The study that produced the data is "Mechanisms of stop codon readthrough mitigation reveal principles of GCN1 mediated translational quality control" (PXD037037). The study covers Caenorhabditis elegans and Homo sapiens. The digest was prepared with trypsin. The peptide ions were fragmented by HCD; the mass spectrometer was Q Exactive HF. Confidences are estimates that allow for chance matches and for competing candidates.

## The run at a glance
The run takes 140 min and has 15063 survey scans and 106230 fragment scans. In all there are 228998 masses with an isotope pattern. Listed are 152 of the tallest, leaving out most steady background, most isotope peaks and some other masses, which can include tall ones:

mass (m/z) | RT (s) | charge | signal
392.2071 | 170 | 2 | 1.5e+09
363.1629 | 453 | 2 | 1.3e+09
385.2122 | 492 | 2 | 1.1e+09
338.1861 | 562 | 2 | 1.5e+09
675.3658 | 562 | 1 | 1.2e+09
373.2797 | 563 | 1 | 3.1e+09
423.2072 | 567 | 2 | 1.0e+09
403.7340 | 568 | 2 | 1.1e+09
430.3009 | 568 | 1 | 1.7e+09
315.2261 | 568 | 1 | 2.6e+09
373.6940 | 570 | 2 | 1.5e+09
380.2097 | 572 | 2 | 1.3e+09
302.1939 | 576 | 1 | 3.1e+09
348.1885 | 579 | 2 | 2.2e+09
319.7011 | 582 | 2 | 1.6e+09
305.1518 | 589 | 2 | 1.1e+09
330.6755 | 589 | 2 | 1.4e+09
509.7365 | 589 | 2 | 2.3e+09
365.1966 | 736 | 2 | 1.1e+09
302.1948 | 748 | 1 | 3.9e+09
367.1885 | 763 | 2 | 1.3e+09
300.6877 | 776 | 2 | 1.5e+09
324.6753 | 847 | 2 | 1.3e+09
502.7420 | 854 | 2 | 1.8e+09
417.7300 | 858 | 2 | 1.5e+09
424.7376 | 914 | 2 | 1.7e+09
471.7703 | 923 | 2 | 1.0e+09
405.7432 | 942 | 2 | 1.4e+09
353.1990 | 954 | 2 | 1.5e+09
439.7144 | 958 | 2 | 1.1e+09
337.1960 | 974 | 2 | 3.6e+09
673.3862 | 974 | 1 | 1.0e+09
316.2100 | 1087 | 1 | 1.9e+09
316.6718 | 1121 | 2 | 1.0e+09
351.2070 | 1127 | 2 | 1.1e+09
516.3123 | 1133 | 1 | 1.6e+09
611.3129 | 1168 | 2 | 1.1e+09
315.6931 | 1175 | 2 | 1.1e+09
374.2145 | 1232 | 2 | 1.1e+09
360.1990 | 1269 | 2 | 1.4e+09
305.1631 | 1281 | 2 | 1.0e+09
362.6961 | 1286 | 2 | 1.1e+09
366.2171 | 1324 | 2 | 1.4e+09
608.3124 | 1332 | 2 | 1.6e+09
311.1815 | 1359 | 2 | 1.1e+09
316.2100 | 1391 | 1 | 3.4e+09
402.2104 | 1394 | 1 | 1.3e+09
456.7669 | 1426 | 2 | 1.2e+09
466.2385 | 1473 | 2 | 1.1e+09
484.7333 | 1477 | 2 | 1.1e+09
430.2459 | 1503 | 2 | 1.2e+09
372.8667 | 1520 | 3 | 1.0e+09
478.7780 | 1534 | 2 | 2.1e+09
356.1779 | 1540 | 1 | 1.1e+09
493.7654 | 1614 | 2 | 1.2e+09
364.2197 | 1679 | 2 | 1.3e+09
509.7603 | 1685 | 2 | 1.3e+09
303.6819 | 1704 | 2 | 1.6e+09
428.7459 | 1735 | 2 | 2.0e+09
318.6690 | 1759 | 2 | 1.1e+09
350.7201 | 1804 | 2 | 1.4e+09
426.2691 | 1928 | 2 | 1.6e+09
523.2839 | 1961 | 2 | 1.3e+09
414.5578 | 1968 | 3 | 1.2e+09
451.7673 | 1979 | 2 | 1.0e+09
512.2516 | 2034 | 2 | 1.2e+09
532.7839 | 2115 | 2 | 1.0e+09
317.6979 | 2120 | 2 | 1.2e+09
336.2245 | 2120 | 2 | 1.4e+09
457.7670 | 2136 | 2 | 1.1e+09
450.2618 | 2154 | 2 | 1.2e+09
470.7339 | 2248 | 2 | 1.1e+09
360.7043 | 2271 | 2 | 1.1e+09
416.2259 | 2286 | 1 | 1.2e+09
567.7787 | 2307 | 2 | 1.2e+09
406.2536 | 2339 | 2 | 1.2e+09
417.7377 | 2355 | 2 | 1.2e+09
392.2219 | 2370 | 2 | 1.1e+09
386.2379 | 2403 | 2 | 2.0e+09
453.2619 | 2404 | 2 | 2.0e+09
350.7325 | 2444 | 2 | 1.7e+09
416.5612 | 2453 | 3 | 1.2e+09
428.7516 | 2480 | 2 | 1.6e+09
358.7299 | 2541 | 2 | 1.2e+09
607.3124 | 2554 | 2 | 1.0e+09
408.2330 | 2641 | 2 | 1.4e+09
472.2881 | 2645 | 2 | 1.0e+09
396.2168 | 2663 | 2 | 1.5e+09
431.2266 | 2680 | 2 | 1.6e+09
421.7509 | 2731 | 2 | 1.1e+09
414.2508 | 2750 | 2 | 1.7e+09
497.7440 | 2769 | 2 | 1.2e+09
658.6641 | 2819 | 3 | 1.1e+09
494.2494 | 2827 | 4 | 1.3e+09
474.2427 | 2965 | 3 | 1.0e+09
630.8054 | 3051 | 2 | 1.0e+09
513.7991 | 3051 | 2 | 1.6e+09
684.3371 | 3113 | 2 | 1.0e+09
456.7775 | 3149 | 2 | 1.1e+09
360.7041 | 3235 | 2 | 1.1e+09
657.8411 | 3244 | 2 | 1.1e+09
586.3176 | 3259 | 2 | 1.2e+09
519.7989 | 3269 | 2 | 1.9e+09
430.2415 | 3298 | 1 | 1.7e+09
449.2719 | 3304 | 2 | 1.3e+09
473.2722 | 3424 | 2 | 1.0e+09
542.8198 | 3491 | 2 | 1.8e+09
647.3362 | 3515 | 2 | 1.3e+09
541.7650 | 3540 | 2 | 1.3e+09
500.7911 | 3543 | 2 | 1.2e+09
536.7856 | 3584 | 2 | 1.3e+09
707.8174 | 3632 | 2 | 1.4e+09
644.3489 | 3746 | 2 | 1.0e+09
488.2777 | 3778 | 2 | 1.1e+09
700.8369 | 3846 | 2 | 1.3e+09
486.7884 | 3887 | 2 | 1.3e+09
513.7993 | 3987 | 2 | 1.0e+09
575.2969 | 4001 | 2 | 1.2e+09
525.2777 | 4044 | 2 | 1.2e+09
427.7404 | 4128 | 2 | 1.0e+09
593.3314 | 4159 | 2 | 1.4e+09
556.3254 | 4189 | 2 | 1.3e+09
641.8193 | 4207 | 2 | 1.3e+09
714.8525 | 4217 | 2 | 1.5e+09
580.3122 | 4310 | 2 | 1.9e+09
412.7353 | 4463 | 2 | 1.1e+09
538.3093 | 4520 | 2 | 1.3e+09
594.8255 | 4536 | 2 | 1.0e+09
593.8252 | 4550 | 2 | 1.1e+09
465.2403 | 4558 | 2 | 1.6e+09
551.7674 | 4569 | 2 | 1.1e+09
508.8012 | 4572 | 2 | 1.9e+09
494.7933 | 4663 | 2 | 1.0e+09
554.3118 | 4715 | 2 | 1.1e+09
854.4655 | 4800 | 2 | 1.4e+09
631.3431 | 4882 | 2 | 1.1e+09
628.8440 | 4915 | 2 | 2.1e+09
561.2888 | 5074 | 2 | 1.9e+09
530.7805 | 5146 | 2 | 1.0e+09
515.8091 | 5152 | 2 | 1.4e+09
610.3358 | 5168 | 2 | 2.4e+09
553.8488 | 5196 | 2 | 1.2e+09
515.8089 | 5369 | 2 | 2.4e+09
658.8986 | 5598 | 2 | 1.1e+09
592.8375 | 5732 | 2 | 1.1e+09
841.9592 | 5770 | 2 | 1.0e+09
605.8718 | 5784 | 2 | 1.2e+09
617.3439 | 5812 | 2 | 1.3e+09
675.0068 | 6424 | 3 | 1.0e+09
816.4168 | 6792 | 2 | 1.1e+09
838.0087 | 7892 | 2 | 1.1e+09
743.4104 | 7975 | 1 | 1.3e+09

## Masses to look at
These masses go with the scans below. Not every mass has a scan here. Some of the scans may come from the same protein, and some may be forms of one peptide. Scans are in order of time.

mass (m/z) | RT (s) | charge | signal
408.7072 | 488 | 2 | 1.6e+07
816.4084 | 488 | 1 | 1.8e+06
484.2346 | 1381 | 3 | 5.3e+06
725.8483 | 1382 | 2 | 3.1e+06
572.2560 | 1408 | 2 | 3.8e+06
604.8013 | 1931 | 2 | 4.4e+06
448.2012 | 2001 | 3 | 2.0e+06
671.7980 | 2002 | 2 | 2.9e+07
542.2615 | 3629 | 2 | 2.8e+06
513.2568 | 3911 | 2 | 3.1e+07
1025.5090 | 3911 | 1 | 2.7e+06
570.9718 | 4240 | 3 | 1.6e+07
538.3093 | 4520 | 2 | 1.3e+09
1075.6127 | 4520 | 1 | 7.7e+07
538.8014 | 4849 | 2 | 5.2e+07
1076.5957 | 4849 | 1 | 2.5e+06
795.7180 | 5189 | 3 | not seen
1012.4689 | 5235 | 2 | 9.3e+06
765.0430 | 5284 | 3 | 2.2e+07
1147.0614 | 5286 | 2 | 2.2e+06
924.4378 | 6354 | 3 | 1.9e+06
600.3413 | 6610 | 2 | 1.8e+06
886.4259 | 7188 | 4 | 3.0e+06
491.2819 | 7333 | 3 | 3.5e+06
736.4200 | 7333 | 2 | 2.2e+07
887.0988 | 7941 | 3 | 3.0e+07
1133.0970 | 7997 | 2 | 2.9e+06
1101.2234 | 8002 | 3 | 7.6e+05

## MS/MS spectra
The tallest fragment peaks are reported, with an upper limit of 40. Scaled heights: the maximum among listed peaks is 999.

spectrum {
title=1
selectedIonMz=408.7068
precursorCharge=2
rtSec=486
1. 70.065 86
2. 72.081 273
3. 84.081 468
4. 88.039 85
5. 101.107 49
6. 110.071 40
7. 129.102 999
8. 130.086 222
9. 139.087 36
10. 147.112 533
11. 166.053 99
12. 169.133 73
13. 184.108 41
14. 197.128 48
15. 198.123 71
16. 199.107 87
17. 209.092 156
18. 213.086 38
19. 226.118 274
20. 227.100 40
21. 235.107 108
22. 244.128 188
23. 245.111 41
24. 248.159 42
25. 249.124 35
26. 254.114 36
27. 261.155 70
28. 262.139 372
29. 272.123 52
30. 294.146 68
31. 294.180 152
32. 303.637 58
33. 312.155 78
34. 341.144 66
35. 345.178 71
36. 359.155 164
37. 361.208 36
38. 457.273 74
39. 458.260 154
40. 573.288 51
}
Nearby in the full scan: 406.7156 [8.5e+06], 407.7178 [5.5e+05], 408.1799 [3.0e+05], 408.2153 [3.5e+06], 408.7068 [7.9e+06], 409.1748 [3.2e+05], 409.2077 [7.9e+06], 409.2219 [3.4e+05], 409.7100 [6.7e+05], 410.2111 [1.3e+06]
Call: DKDPVN(deam)K 99%
Peak identities: y1-H2O = 129.102 | y1 = 147.112 | immonium K-NH3 = 84.081 | y2 = 262.139 | b2-H2O = 226.118 | immonium V = 72.081 | y1-NH3 = 130.086 | b2 = 244.128 | b3 = 359.155 | y4 = 458.260 | immonium P = 70.065 | a1 = 88.039 | internal-DPV = 312.155 | internal-PV-CO = 169.133 | b3-H2O = 341.144 | y5 = 573.288 | immonium K = 101.107 | internal-PV = 197.128 | y2-NH3 = 245.111 | b2-NH3 = 227.100 | internal-DP = 213.086 | y3 = 361.208

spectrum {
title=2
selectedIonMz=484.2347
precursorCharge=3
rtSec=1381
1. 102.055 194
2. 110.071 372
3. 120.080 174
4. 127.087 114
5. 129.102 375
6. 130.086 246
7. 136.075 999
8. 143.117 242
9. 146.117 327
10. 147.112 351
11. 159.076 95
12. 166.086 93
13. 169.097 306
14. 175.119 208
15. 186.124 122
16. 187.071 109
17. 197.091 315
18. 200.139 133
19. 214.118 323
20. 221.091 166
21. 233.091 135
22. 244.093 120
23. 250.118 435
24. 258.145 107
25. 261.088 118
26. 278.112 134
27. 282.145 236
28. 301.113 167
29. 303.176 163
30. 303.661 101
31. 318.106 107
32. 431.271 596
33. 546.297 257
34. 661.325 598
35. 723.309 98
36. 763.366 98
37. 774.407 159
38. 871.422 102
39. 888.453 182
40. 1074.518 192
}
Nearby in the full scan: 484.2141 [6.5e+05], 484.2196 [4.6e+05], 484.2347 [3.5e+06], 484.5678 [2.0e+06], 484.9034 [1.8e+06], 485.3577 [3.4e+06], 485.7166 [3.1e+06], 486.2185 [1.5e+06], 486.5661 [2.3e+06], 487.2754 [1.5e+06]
Call: VNYGENIDDQRK 99%
Peak identities: immonium Y = 136.075 | y5 = 661.325 | y3 = 431.271 | internal-NY-CO = 250.118 | y1-H2O = 129.102 | y1 = 147.112 | b2 = 214.118 | b2-NH3 = 197.091 | y4 = 546.297 | y1-NH3 = 130.086 | immonium E = 102.055 | y9 = 1074.518 | y7 = 888.453 | internal-GEN = 301.113 | internal-YG = 221.091 | y6 = 774.407 | internal-NY = 278.112 | a2 = 186.124 | internal-EN = 244.093 | internal-GE = 187.071 | y7-NH3 = 871.422 | internal-GE-CO = 159.076

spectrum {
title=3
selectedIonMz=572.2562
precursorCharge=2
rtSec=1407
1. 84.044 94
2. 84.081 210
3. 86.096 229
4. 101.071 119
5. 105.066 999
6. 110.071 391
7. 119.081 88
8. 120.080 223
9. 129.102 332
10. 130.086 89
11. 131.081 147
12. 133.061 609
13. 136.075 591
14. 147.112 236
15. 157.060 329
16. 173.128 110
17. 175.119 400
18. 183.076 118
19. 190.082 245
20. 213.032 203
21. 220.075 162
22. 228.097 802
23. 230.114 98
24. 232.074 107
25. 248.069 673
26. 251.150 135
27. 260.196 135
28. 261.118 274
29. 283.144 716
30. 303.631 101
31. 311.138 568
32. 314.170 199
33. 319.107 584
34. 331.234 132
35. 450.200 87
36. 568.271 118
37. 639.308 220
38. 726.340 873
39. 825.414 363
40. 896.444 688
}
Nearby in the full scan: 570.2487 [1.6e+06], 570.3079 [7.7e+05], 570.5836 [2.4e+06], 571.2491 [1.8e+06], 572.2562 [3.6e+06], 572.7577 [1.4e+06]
Call: SC(cam)AVSATYER 99%
Peak identities: y6 = 726.340 | y8 = 896.444 | b2 = 248.069 | immonium Y = 136.075 | b3 = 319.107 | y1 = 175.119 | y7 = 825.414 | y5 = 639.308 | a2 = 220.075 | y4 = 568.271 | immonium E-H2O = 84.044 | y3-NH3 = 450.200

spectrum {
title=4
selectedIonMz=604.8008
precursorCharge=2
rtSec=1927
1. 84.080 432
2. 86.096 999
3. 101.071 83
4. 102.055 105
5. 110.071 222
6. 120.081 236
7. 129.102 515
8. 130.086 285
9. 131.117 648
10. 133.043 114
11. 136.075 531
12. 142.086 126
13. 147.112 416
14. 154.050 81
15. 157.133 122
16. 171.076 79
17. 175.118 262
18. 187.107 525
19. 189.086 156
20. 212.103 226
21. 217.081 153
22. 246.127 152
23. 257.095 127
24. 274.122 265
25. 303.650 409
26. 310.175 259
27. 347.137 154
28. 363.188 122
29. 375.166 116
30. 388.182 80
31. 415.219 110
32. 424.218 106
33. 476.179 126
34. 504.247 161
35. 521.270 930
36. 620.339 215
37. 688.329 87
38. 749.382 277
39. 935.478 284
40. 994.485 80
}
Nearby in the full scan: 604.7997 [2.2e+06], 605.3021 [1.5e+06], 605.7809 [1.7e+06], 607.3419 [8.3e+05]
Call: LC(cam)K(cm)EVPNYK 75%
Peak identities: immonium L/I = 86.096 | y4 = 521.270 | immonium Y = 136.075 | y1-H2O = 129.102 | immonium K-NH3 = 84.080 | y1 = 147.112 | y1-NH3 = 130.086 | y7 = 935.478 | y6 = 749.382 | b2 = 274.122 | y2 = 310.175 | internal-PN = 212.103 | y5 = 620.339 | y4-NH3 = 504.247 | internal-C(cam)K(cm) = 347.137 | a2 = 246.127 | internal-C(cam)K(cm)E = 476.179 | internal-PNY = 375.166 | immonium C(cam) = 133.043 | internal-K(cm)EV = 415.219 | y3 = 424.218 | immonium E = 102.055 | b5 = 688.329

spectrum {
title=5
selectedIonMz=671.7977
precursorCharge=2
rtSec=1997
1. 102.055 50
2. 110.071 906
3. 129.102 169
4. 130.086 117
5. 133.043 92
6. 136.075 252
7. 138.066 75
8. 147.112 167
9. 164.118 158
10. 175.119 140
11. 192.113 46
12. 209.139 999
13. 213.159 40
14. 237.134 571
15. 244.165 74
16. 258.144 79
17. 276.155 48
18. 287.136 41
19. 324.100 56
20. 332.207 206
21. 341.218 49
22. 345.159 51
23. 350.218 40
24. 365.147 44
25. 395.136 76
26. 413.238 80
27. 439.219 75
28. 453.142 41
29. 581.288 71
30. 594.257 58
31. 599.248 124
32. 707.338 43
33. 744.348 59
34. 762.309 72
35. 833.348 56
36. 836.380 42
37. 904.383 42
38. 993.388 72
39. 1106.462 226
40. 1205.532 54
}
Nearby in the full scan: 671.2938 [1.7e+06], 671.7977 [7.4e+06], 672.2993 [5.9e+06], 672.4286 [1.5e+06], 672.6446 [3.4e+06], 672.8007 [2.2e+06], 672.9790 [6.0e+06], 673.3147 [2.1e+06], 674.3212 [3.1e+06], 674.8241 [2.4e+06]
Call: HVLC(cam)AYC(cam)YEK 99%
Peak identities: a2 = 209.139 | immonium H = 110.071 | b2 = 237.134 | immonium Y = 136.075 | y8 = 1106.462 | b3-H2O = 332.207 | y1-H2O = 129.102 | y1 = 147.112 | y4 = 599.248 | y1-NH3 = 130.086 | immonium C(cam) = 133.043 | y2-H2O = 258.144 | internal-C(cam)AY = 395.136 | y3 = 439.219 | y7 = 993.388 | y5 = 762.309 | b5 = 581.288 | b6 = 744.348 | y6 = 833.348 | internal-YC(cam) = 324.100 | y9 = 1205.532 | internal-LC(cam)A = 345.159 | immonium E = 102.055 | y2 = 276.155 | b7 = 904.383 | internal-C(cam)YE = 453.142 | internal-VL = 213.159 | b3 = 350.218

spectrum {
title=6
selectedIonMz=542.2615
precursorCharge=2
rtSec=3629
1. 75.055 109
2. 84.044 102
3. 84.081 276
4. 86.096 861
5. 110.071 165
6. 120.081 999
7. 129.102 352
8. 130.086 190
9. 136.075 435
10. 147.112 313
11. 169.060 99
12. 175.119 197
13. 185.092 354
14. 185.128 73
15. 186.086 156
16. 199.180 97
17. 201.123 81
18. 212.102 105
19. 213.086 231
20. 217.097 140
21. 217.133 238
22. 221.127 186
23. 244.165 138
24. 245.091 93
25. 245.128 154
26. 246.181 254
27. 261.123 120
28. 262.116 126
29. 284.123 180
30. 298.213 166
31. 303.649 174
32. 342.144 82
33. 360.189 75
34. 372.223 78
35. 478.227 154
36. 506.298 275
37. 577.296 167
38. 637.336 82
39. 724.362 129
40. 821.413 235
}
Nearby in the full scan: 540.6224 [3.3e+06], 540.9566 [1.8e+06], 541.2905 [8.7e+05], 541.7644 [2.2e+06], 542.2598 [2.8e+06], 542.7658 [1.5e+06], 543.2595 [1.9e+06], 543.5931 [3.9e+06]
Call: DPAYMPYVK 99%
Peak identities: immonium Y = 136.075 | a2 = 185.092 | y1-H2O = 129.102 | y1 = 147.112 | immonium K-NH3 = 84.081 | y4 = 506.298 | y2 = 246.181 | b2 = 213.086 | y1-NH3 = 130.086 | b3 = 284.123 | y5 = 637.336 | internal-PYV = 360.189

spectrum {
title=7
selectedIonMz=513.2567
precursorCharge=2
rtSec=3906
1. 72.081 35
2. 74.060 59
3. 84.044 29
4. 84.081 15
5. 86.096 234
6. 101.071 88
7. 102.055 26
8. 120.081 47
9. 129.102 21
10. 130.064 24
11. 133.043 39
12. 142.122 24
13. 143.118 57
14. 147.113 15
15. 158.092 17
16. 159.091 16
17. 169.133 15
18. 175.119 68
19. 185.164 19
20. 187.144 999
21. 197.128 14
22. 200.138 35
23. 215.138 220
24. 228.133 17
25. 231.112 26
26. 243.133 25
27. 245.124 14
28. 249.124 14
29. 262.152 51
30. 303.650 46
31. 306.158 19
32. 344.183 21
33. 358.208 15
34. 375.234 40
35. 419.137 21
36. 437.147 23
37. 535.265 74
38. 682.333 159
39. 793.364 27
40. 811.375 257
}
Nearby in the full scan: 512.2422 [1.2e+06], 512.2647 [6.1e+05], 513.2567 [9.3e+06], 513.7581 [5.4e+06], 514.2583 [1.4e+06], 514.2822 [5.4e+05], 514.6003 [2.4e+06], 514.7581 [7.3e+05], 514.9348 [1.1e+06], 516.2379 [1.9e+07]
Call: TLEFC(cam)LSR 99%
Peak identities: a2 = 187.144 | y6 = 811.375 | immonium L/I = 86.096 | b2 = 215.138 | y5 = 682.333 | y4 = 535.265 | y1 = 175.119 | a1 = 74.060 | y2 = 262.152 | immonium F = 120.081 | y3 = 375.234 | immonium C(cam) = 133.043 | immonium E-H2O = 84.044 | y6-H2O = 793.364 | immonium E = 102.055 | internal-LE = 243.133 | internal-EFC(cam) = 437.147 | internal-EFC(cam)-H2O = 419.137 | b3 = 344.183 | y1-NH3 = 158.092 | y3-NH3 = 358.208 | y2-NH3 = 245.124 | b2-H2O = 197.128

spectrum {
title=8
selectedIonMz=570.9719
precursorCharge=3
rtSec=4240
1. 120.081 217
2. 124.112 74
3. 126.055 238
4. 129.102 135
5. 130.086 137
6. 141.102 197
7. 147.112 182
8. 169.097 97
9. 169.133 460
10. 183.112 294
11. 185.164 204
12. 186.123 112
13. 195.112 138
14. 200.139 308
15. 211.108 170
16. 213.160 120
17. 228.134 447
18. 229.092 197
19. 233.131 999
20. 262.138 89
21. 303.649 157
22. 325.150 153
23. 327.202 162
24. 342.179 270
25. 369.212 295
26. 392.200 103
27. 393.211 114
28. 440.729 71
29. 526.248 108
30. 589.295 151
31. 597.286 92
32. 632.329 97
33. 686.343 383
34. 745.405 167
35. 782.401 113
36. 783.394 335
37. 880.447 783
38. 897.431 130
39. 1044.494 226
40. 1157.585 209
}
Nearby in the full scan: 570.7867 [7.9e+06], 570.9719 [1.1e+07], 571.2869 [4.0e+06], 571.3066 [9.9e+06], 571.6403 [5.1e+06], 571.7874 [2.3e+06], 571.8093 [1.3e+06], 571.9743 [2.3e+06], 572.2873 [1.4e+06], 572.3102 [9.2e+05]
Call: LNNLVLFDK(cam)ATYDK 75%
Peak identities: b2 = 228.134 | a2 = 200.139 | b3 = 342.179 | y8 = 1044.494 | immonium F = 120.081 | y9 = 1157.585 | y1 = 147.112 | b2-NH3 = 211.108 | internal-NLV = 327.202 | b3-NH3 = 325.150 | y1-NH3 = 130.086 | y1-H2O = 129.102 | y7 = 897.431 | y6 = 782.401 | y4 = 526.248 | y5 = 597.286 | y2 = 262.138

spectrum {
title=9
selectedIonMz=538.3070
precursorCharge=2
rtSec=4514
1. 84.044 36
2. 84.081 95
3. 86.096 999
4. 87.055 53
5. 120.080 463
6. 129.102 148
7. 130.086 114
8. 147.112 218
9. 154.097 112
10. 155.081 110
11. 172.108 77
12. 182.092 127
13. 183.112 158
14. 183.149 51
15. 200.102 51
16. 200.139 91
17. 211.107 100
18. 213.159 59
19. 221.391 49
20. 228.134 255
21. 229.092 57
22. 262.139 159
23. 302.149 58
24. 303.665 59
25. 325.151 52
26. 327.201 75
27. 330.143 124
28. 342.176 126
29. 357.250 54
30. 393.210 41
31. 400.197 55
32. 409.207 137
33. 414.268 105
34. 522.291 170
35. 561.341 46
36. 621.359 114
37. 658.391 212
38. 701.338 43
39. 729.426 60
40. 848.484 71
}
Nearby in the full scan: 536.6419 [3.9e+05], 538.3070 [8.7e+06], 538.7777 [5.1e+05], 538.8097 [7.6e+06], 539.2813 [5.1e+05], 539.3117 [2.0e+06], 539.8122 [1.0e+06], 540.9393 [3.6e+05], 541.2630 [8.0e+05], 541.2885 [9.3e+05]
Call: LNNLVLFDK 99%
Peak identities: immonium L/I = 86.096 | immonium F = 120.080 | b2 = 228.134 | y1 = 147.112 | y4 = 522.291 | y2 = 262.139 | y1-H2O = 129.102 | y3 = 409.207 | b3 = 342.176 | y1-NH3 = 130.086 | y5 = 621.359 | b2-NH3 = 211.107 | immonium K-NH3 = 84.081 | a2 = 200.139 | internal-NLV = 327.201 | y7 = 848.484 | internal-LV = 213.159 | internal-NN = 229.092 | immonium N = 87.055 | b3-NH3 = 325.151

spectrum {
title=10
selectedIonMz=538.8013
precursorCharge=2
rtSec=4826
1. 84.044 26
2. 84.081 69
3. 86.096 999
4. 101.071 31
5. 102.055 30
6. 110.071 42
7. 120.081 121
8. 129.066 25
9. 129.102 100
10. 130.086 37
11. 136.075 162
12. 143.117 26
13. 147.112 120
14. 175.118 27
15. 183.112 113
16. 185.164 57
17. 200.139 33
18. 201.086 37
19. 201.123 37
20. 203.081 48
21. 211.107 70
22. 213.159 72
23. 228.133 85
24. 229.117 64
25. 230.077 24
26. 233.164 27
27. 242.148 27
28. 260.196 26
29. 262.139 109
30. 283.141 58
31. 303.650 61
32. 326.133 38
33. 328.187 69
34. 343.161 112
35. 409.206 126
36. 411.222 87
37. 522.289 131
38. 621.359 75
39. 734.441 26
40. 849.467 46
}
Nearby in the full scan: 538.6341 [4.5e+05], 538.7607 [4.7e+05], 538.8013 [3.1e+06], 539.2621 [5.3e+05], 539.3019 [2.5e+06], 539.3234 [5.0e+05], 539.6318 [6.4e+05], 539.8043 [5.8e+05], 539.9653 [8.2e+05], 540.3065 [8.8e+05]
Relative to scan 9, this peptide measures about 0.99 Da heavier. Recurring here: that scan's b2, y1, y2, y3, y4 and y5. Moved by the same mass: that scan's b3 to 343.161, y7 to 849.467.
Call: LNN(deam)LVLFDK 98%
Peak identities: immonium L/I = 86.096 | y4 = 522.289 | y3 = 409.206 | immonium F = 120.081 | y1 = 147.112 | b3 = 343.161 | y2 = 262.139 | y1-H2O = 129.102 | b2 = 228.133 | y5 = 621.359 | internal-LV = 213.159 | b2-NH3 = 211.107 | immonium K-NH3 = 84.081 | internal-N(deam)LV = 328.187 | internal-N(deam)L = 229.117 | internal-LV-CO = 185.164 | y7 = 849.467 | b3-NH3 = 326.133 | internal-N(deam)L-CO = 201.123 | y1-NH3 = 130.086 | a2 = 200.139 | y6 = 734.441 | internal-NN(deam) = 230.077

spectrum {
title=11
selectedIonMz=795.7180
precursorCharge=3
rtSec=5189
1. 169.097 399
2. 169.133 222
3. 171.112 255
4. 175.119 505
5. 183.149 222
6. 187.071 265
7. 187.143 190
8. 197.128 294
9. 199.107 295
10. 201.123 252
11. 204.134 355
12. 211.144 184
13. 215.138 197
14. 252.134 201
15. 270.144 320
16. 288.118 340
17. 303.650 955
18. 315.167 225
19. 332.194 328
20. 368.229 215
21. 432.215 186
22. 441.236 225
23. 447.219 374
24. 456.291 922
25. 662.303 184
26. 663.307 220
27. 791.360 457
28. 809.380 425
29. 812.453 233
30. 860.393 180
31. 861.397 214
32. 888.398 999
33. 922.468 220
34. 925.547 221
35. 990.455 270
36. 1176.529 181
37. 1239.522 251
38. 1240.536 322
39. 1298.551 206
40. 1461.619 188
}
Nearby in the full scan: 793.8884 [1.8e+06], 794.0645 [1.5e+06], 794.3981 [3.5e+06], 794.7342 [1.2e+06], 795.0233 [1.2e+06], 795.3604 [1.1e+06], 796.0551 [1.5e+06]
Call: APTIETVVLYTGETPSEQDQGK + a sodium ion in place of a proton (+21.982 Da) (site open) 40%
Peak identities: y8 = 888.398 | y7 = 791.360 | b2 = 169.097 | y4 = 447.219 | y2 = 204.134 | y3 = 332.194 | b3 = 270.144 | y3-NH3 = 315.167 | internal-PTIE = 441.236 | y12 = 1298.551 | b3-H2O = 252.134 | y13 = 1461.619

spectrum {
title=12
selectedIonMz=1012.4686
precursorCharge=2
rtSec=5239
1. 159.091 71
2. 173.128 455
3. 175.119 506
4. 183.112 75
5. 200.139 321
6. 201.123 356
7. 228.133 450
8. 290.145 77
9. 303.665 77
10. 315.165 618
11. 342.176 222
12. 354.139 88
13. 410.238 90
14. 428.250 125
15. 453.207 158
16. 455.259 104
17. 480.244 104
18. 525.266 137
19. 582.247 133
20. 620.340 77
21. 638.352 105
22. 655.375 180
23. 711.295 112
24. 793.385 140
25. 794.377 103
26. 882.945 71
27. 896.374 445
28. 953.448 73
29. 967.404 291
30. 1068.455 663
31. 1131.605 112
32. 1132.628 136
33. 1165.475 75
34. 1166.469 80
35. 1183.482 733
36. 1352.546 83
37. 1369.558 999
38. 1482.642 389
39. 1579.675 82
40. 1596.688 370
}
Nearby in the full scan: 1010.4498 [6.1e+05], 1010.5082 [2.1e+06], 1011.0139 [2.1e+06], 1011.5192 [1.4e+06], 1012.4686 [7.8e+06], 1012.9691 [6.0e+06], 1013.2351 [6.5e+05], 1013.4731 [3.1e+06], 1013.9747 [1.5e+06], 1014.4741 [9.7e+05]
Call: TVNLNLWDTAGQEEYDR 99%
Peak identities: y11 = 1369.558 | y10 = 1183.482 | y9 = 1068.455 | b3 = 315.165 | y1 = 175.119 | a2 = 173.128 | internal-NL = 228.133 | y7 = 896.374 | y12 = 1482.642 | y13 = 1596.688 | b2 = 201.123 | internal-NL-CO = 200.139 | y8 = 967.404 | internal-NLN = 342.176 | b6 = 655.375 | y3 = 453.207 | b5-NH3 = 525.266 | y4 = 582.247 | b4 = 428.250 | y5 = 711.295 | b6-NH3 = 638.352 | internal-NLNL = 455.259 | b4-H2O = 410.238 | y11-NH3 = 1352.546 | y13-NH3 = 1579.675 | y10-H2O isotope = 1166.469 | y2 = 290.145 | y10-H2O = 1165.475 | b2-H2O = 183.112 | immonium W = 159.091

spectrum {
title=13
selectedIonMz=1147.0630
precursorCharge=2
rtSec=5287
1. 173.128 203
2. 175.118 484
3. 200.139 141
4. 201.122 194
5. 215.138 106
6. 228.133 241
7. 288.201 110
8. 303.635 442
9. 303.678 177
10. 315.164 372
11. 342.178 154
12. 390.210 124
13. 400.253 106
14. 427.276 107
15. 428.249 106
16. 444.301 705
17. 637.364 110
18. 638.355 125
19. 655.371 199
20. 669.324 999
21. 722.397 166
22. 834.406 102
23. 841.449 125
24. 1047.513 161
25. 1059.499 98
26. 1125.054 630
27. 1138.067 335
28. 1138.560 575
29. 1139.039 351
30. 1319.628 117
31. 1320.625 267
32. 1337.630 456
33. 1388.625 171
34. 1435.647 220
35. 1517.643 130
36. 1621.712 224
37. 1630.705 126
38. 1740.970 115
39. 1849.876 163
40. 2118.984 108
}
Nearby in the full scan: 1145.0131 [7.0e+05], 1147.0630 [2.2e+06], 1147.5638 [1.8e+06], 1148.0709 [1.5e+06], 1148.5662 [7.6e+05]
Compared with scan 12, the neutral mass is about 269.19 Da heavier. The peaks in common include that scan's b2, b3, b4, b6 and y1. Shifted by that mass: scan 12's y3 to 722.397 (y5 here), y9 to 1337.630 (y11 here).
Call: TVNLNLWDTAGQEEYDRLR 99%
Peak identities: y11(2+) = 669.324 | y3 = 444.301 | precursor-NH3(2+) = 1138.560 | y1 = 175.118 | y11 = 1337.630 | b3 = 315.164 | precursor-H2O(2+) = 1138.067 | y11-NH3 = 1320.625 | internal-NL = 228.133 | y13-NH3 = 1621.712 | y12-NH3 = 1435.647 | a2 = 173.128 | b6 = 655.371 | b2 = 201.122 | y5 = 722.397 | internal-NL-CO = 200.139 | b7 = 841.449 | b6-NH3 = 638.355 | y11-H2O = 1319.628 | b6-H2O = 637.364 | y2 = 288.201 | b18 = 2118.984 | y3-NH3 = 427.276 | a4 = 400.253 | b4 = 428.249 | y6-NH3 = 834.406

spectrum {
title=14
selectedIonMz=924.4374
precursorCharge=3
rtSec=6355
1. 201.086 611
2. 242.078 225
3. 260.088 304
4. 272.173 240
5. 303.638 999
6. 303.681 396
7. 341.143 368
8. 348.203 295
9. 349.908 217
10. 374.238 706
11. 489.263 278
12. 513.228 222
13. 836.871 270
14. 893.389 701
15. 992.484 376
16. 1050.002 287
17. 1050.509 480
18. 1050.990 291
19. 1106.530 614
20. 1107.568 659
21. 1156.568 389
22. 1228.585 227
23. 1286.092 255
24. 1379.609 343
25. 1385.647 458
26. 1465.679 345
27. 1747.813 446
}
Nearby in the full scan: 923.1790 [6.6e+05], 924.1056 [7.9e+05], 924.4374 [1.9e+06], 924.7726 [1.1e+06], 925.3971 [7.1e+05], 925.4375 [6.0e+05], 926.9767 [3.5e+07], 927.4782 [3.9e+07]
Call: unidentified

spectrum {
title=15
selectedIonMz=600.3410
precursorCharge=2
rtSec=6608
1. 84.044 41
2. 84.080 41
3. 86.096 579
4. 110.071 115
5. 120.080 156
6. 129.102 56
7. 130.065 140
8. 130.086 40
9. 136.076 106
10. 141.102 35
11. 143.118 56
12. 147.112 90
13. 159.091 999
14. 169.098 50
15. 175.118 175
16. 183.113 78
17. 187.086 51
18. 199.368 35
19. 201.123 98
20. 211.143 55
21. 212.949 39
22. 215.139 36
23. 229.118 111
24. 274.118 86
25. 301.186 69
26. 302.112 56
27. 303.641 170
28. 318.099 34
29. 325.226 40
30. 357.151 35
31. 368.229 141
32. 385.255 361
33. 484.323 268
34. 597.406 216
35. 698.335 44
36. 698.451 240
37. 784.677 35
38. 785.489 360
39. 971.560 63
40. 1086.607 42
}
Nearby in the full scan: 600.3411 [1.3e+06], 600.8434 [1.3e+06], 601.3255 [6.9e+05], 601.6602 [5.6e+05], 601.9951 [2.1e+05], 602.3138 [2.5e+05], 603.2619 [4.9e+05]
Call: LDWSTLVPLR 99%
Peak identities: immonium W = 159.091 | immonium L/I = 86.096 | y3 = 385.255 | y7 = 785.489 | y4 = 484.323 | y6 = 698.451 | y5 = 597.406 | y1 = 175.118 | y3-NH3 = 368.229 | b2 = 229.118 | a2 = 201.123 | internal-WS = 274.118 | y8 = 971.560 | internal-DW = 302.112 | internal-PL = 211.143 | internal-TL = 215.139

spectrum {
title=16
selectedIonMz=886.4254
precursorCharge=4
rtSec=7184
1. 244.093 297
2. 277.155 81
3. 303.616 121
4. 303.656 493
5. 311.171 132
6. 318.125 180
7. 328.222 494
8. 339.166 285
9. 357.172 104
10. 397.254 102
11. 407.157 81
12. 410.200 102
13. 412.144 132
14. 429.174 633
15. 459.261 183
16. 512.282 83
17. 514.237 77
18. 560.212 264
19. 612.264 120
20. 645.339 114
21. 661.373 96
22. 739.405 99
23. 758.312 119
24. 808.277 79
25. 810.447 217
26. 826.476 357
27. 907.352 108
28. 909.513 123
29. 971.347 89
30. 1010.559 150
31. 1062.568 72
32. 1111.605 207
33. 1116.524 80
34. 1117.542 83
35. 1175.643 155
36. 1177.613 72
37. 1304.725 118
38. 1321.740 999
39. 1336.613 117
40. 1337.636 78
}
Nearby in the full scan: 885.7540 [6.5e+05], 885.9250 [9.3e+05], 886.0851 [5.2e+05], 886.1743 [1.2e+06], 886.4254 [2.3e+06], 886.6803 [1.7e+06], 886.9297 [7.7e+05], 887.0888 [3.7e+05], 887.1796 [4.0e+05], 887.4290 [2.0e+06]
Call: ENLASDMYLISQM(ox)DSDQYVPITTVANLDHIK isolated at M+2 65%; or ENLASDM(ox)YLISQMDSDQYVPITTVANLDHIK isolated at M+2 20%
The peaks do not settle the modification site.
Peak identities, taking the likeliest candidate: y12 = 1321.740 | b2 = 244.093 | b3-H2O = 339.166 | y7 = 810.447 | y10 = 1111.605 | y9 = 1010.559 | y8 = 909.513 | b6-H2O = 612.264 | y12-NH3 = 1304.725 | b8-NH3 = 907.352 | b3 = 357.172 | y3 = 397.254 | b4-H2O = 410.200 | y6 = 739.405 | y12(2+) = 661.373 | y4 = 512.282 | internal-YL = 277.155 | internal-DQY = 407.157

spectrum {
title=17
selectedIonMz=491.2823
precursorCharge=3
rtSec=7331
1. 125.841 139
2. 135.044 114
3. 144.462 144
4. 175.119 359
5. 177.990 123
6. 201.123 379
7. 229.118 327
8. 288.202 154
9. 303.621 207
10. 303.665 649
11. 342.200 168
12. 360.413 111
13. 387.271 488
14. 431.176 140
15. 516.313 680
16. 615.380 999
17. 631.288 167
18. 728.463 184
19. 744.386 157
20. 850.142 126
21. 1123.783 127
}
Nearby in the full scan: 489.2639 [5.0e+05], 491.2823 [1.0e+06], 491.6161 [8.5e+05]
Call: LSTDVDLIVEVLR 99%
Peak identities: y5 = 615.380 | y4 = 516.313 | y3 = 387.271 | b2 = 201.123 | y1 = 175.119 | internal-DL = 229.118 | y6 = 728.463 | internal-DLI = 342.200 | b6 = 631.288 | b7 = 744.386 | y2 = 288.202 | internal-TDVD = 431.176

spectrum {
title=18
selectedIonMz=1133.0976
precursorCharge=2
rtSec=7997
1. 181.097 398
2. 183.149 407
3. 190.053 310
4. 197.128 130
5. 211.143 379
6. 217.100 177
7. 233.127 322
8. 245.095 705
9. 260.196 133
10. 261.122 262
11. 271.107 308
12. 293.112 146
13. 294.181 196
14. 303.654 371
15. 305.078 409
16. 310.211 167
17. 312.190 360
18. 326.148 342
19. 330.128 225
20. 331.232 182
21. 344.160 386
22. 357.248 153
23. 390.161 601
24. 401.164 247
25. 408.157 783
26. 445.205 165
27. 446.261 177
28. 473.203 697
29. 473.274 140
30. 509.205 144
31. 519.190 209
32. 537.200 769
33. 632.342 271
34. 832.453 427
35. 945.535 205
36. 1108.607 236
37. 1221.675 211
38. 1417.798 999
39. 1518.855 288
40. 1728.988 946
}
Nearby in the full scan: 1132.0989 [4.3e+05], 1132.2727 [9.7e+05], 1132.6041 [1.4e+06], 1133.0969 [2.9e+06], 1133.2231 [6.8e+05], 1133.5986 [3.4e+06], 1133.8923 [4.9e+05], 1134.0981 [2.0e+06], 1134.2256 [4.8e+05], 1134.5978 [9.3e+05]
Call: M(ox)PYEPLTPVLYLSLWDALK 99%
Peak identities: y12 = 1417.798 | y15 = 1728.988 | b3 = 408.157 | b4 = 537.200 | b2 = 245.095 | b4-CH4SO = 473.203 | y7 = 832.453 | internal-PL-CO = 183.149 | b2-CH4SO = 181.097 | b3-CH4SO = 344.160 | internal-PL = 211.143 | internal-PLT = 312.190 | internal-PY-CO = 233.127 | y13 = 1518.855 | y5 = 632.342 | internal-PY = 261.122 | y9 = 1108.607 | y10 = 1221.675 | b4-H2O = 519.190 | y8 = 945.535 | internal-PLT-H2O = 294.181 | y3 = 331.232 | a2 = 217.100 | y4 = 446.261 | internal-PVL = 310.211 | internal-YE = 293.112 | a4 = 509.205 | internal-PVLY = 473.274 | y2 = 260.196 | internal-PV = 197.128

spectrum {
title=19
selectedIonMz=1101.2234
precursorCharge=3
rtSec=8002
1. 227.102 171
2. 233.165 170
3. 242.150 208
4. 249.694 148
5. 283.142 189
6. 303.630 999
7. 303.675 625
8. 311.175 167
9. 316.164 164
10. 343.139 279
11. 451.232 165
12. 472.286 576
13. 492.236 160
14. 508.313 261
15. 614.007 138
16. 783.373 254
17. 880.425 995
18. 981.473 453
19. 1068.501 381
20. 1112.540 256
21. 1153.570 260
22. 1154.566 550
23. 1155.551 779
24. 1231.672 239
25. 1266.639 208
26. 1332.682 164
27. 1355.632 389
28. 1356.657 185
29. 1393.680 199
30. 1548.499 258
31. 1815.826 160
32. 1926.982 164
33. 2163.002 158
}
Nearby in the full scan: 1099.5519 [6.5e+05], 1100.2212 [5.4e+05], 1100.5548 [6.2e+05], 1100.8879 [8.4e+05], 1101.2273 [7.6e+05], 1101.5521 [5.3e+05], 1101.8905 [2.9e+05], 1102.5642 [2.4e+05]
Call: WSSLPETPTLPAFFLGSLSISSTPC(cam)DTFLK isolated at M+2 60%
Peak identities: y7 = 880.425 | y8 = 981.473 | y9 = 1068.501 | b3-H2O = 343.139 | y4 = 508.313 | y6 = 783.373 | internal-PAF = 316.164

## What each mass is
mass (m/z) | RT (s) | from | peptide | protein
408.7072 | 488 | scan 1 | DKDPVN(deam)K | RPS25
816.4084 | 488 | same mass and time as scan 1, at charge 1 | DKDPVN(deam)K | RPS25
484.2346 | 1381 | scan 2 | VNYGENIDDQRK | GLB1L2
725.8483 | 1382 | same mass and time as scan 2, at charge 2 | VNYGENIDDQRK | GLB1L2
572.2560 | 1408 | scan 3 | SC(cam)AVSATYER | LARP4B
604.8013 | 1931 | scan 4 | LC(cam)K(cm)EVPNYK (uncertain) | RPS25, if the peptide is right
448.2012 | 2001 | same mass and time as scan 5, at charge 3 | HVLC(cam)AYC(cam)YEK | MRPL32
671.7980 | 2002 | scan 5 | HVLC(cam)AYC(cam)YEK | MRPL32
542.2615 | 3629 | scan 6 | DPAYMPYVK | GLB1L2
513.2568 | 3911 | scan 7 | TLEFC(cam)LSR | LARP4B
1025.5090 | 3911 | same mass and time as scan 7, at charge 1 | TLEFC(cam)LSR | LARP4B
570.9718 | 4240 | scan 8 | LNNLVLFDK(cam)ATYDK (uncertain) | RPS25, if the peptide is right
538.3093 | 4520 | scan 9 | LNNLVLFDK | RPS25
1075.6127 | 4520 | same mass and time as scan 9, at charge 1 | LNNLVLFDK | RPS25
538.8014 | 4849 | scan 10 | LNN(deam)LVLFDK | RPS25
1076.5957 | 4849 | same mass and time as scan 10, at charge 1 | LNN(deam)LVLFDK | RPS25
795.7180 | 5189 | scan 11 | APTIETVVLYTGETPSEQDQGK, carrying a sodium ion in place of a proton (+21.982 Da) at an undetermined site (only a guess) | MRPL32, if the peptide is right
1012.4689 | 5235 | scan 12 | TVNLNLWDTAGQEEYDR | RHOG
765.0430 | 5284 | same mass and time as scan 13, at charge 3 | TVNLNLWDTAGQEEYDRLR | RHOG
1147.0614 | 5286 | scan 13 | TVNLNLWDTAGQEEYDRLR | RHOG
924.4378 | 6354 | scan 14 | unlabelled | -
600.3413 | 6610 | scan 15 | LDWSTLVPLR | GLB1L2
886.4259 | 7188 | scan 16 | ENLASDMYLISQM(ox)DSDQYVPITTVANLDHIK isolated at M+2 (site uncertain) | LARP4B
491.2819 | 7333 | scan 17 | LSTDVDLIVEVLR | LARP4B
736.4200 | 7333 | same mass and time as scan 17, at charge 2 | LSTDVDLIVEVLR | LARP4B
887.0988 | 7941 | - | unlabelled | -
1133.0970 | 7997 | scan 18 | M(ox)PYEPLTPVLYLSLWDALK | GLB1L2
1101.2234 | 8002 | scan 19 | WSSLPETPTLPAFFLGSLSISSTPC(cam)DTFLK isolated at M+2 (uncertain) | GLB1L2, if the peptide is right

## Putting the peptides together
- Scans 1, 9 and 10: 2 peptides of Small ribosomal subunit protein eS25 (RPS25, P62851, Homo sapiens). These scans cover residues 19-25 and 44-52 of its 125 residues. Scans 4 and 8 may belong here too.
- Scans 2, 6, 15 and 18: 4 peptides of Beta-galactosidase-1-like protein 2 (GLB1L2, Q8IW92, Homo sapiens). These scans cover residues 30-39, 208-216, 383-401 and 491-502 of its 636 residues. Scan 19 may belong here too.
- Scans 3, 7, 16 and 17: 4 peptides of La-related protein 4B (LARP4B, Q92615, Homo sapiens). These scans cover residues 163-201, 203-215 and 589-598 of its 738 residues.
- Scans 12 and 13: 2 peptides of Rho-related GTP-binding protein RhoG (RHOG, P84095, Homo sapiens). These scans cover residues 50-68 of its 191 residues.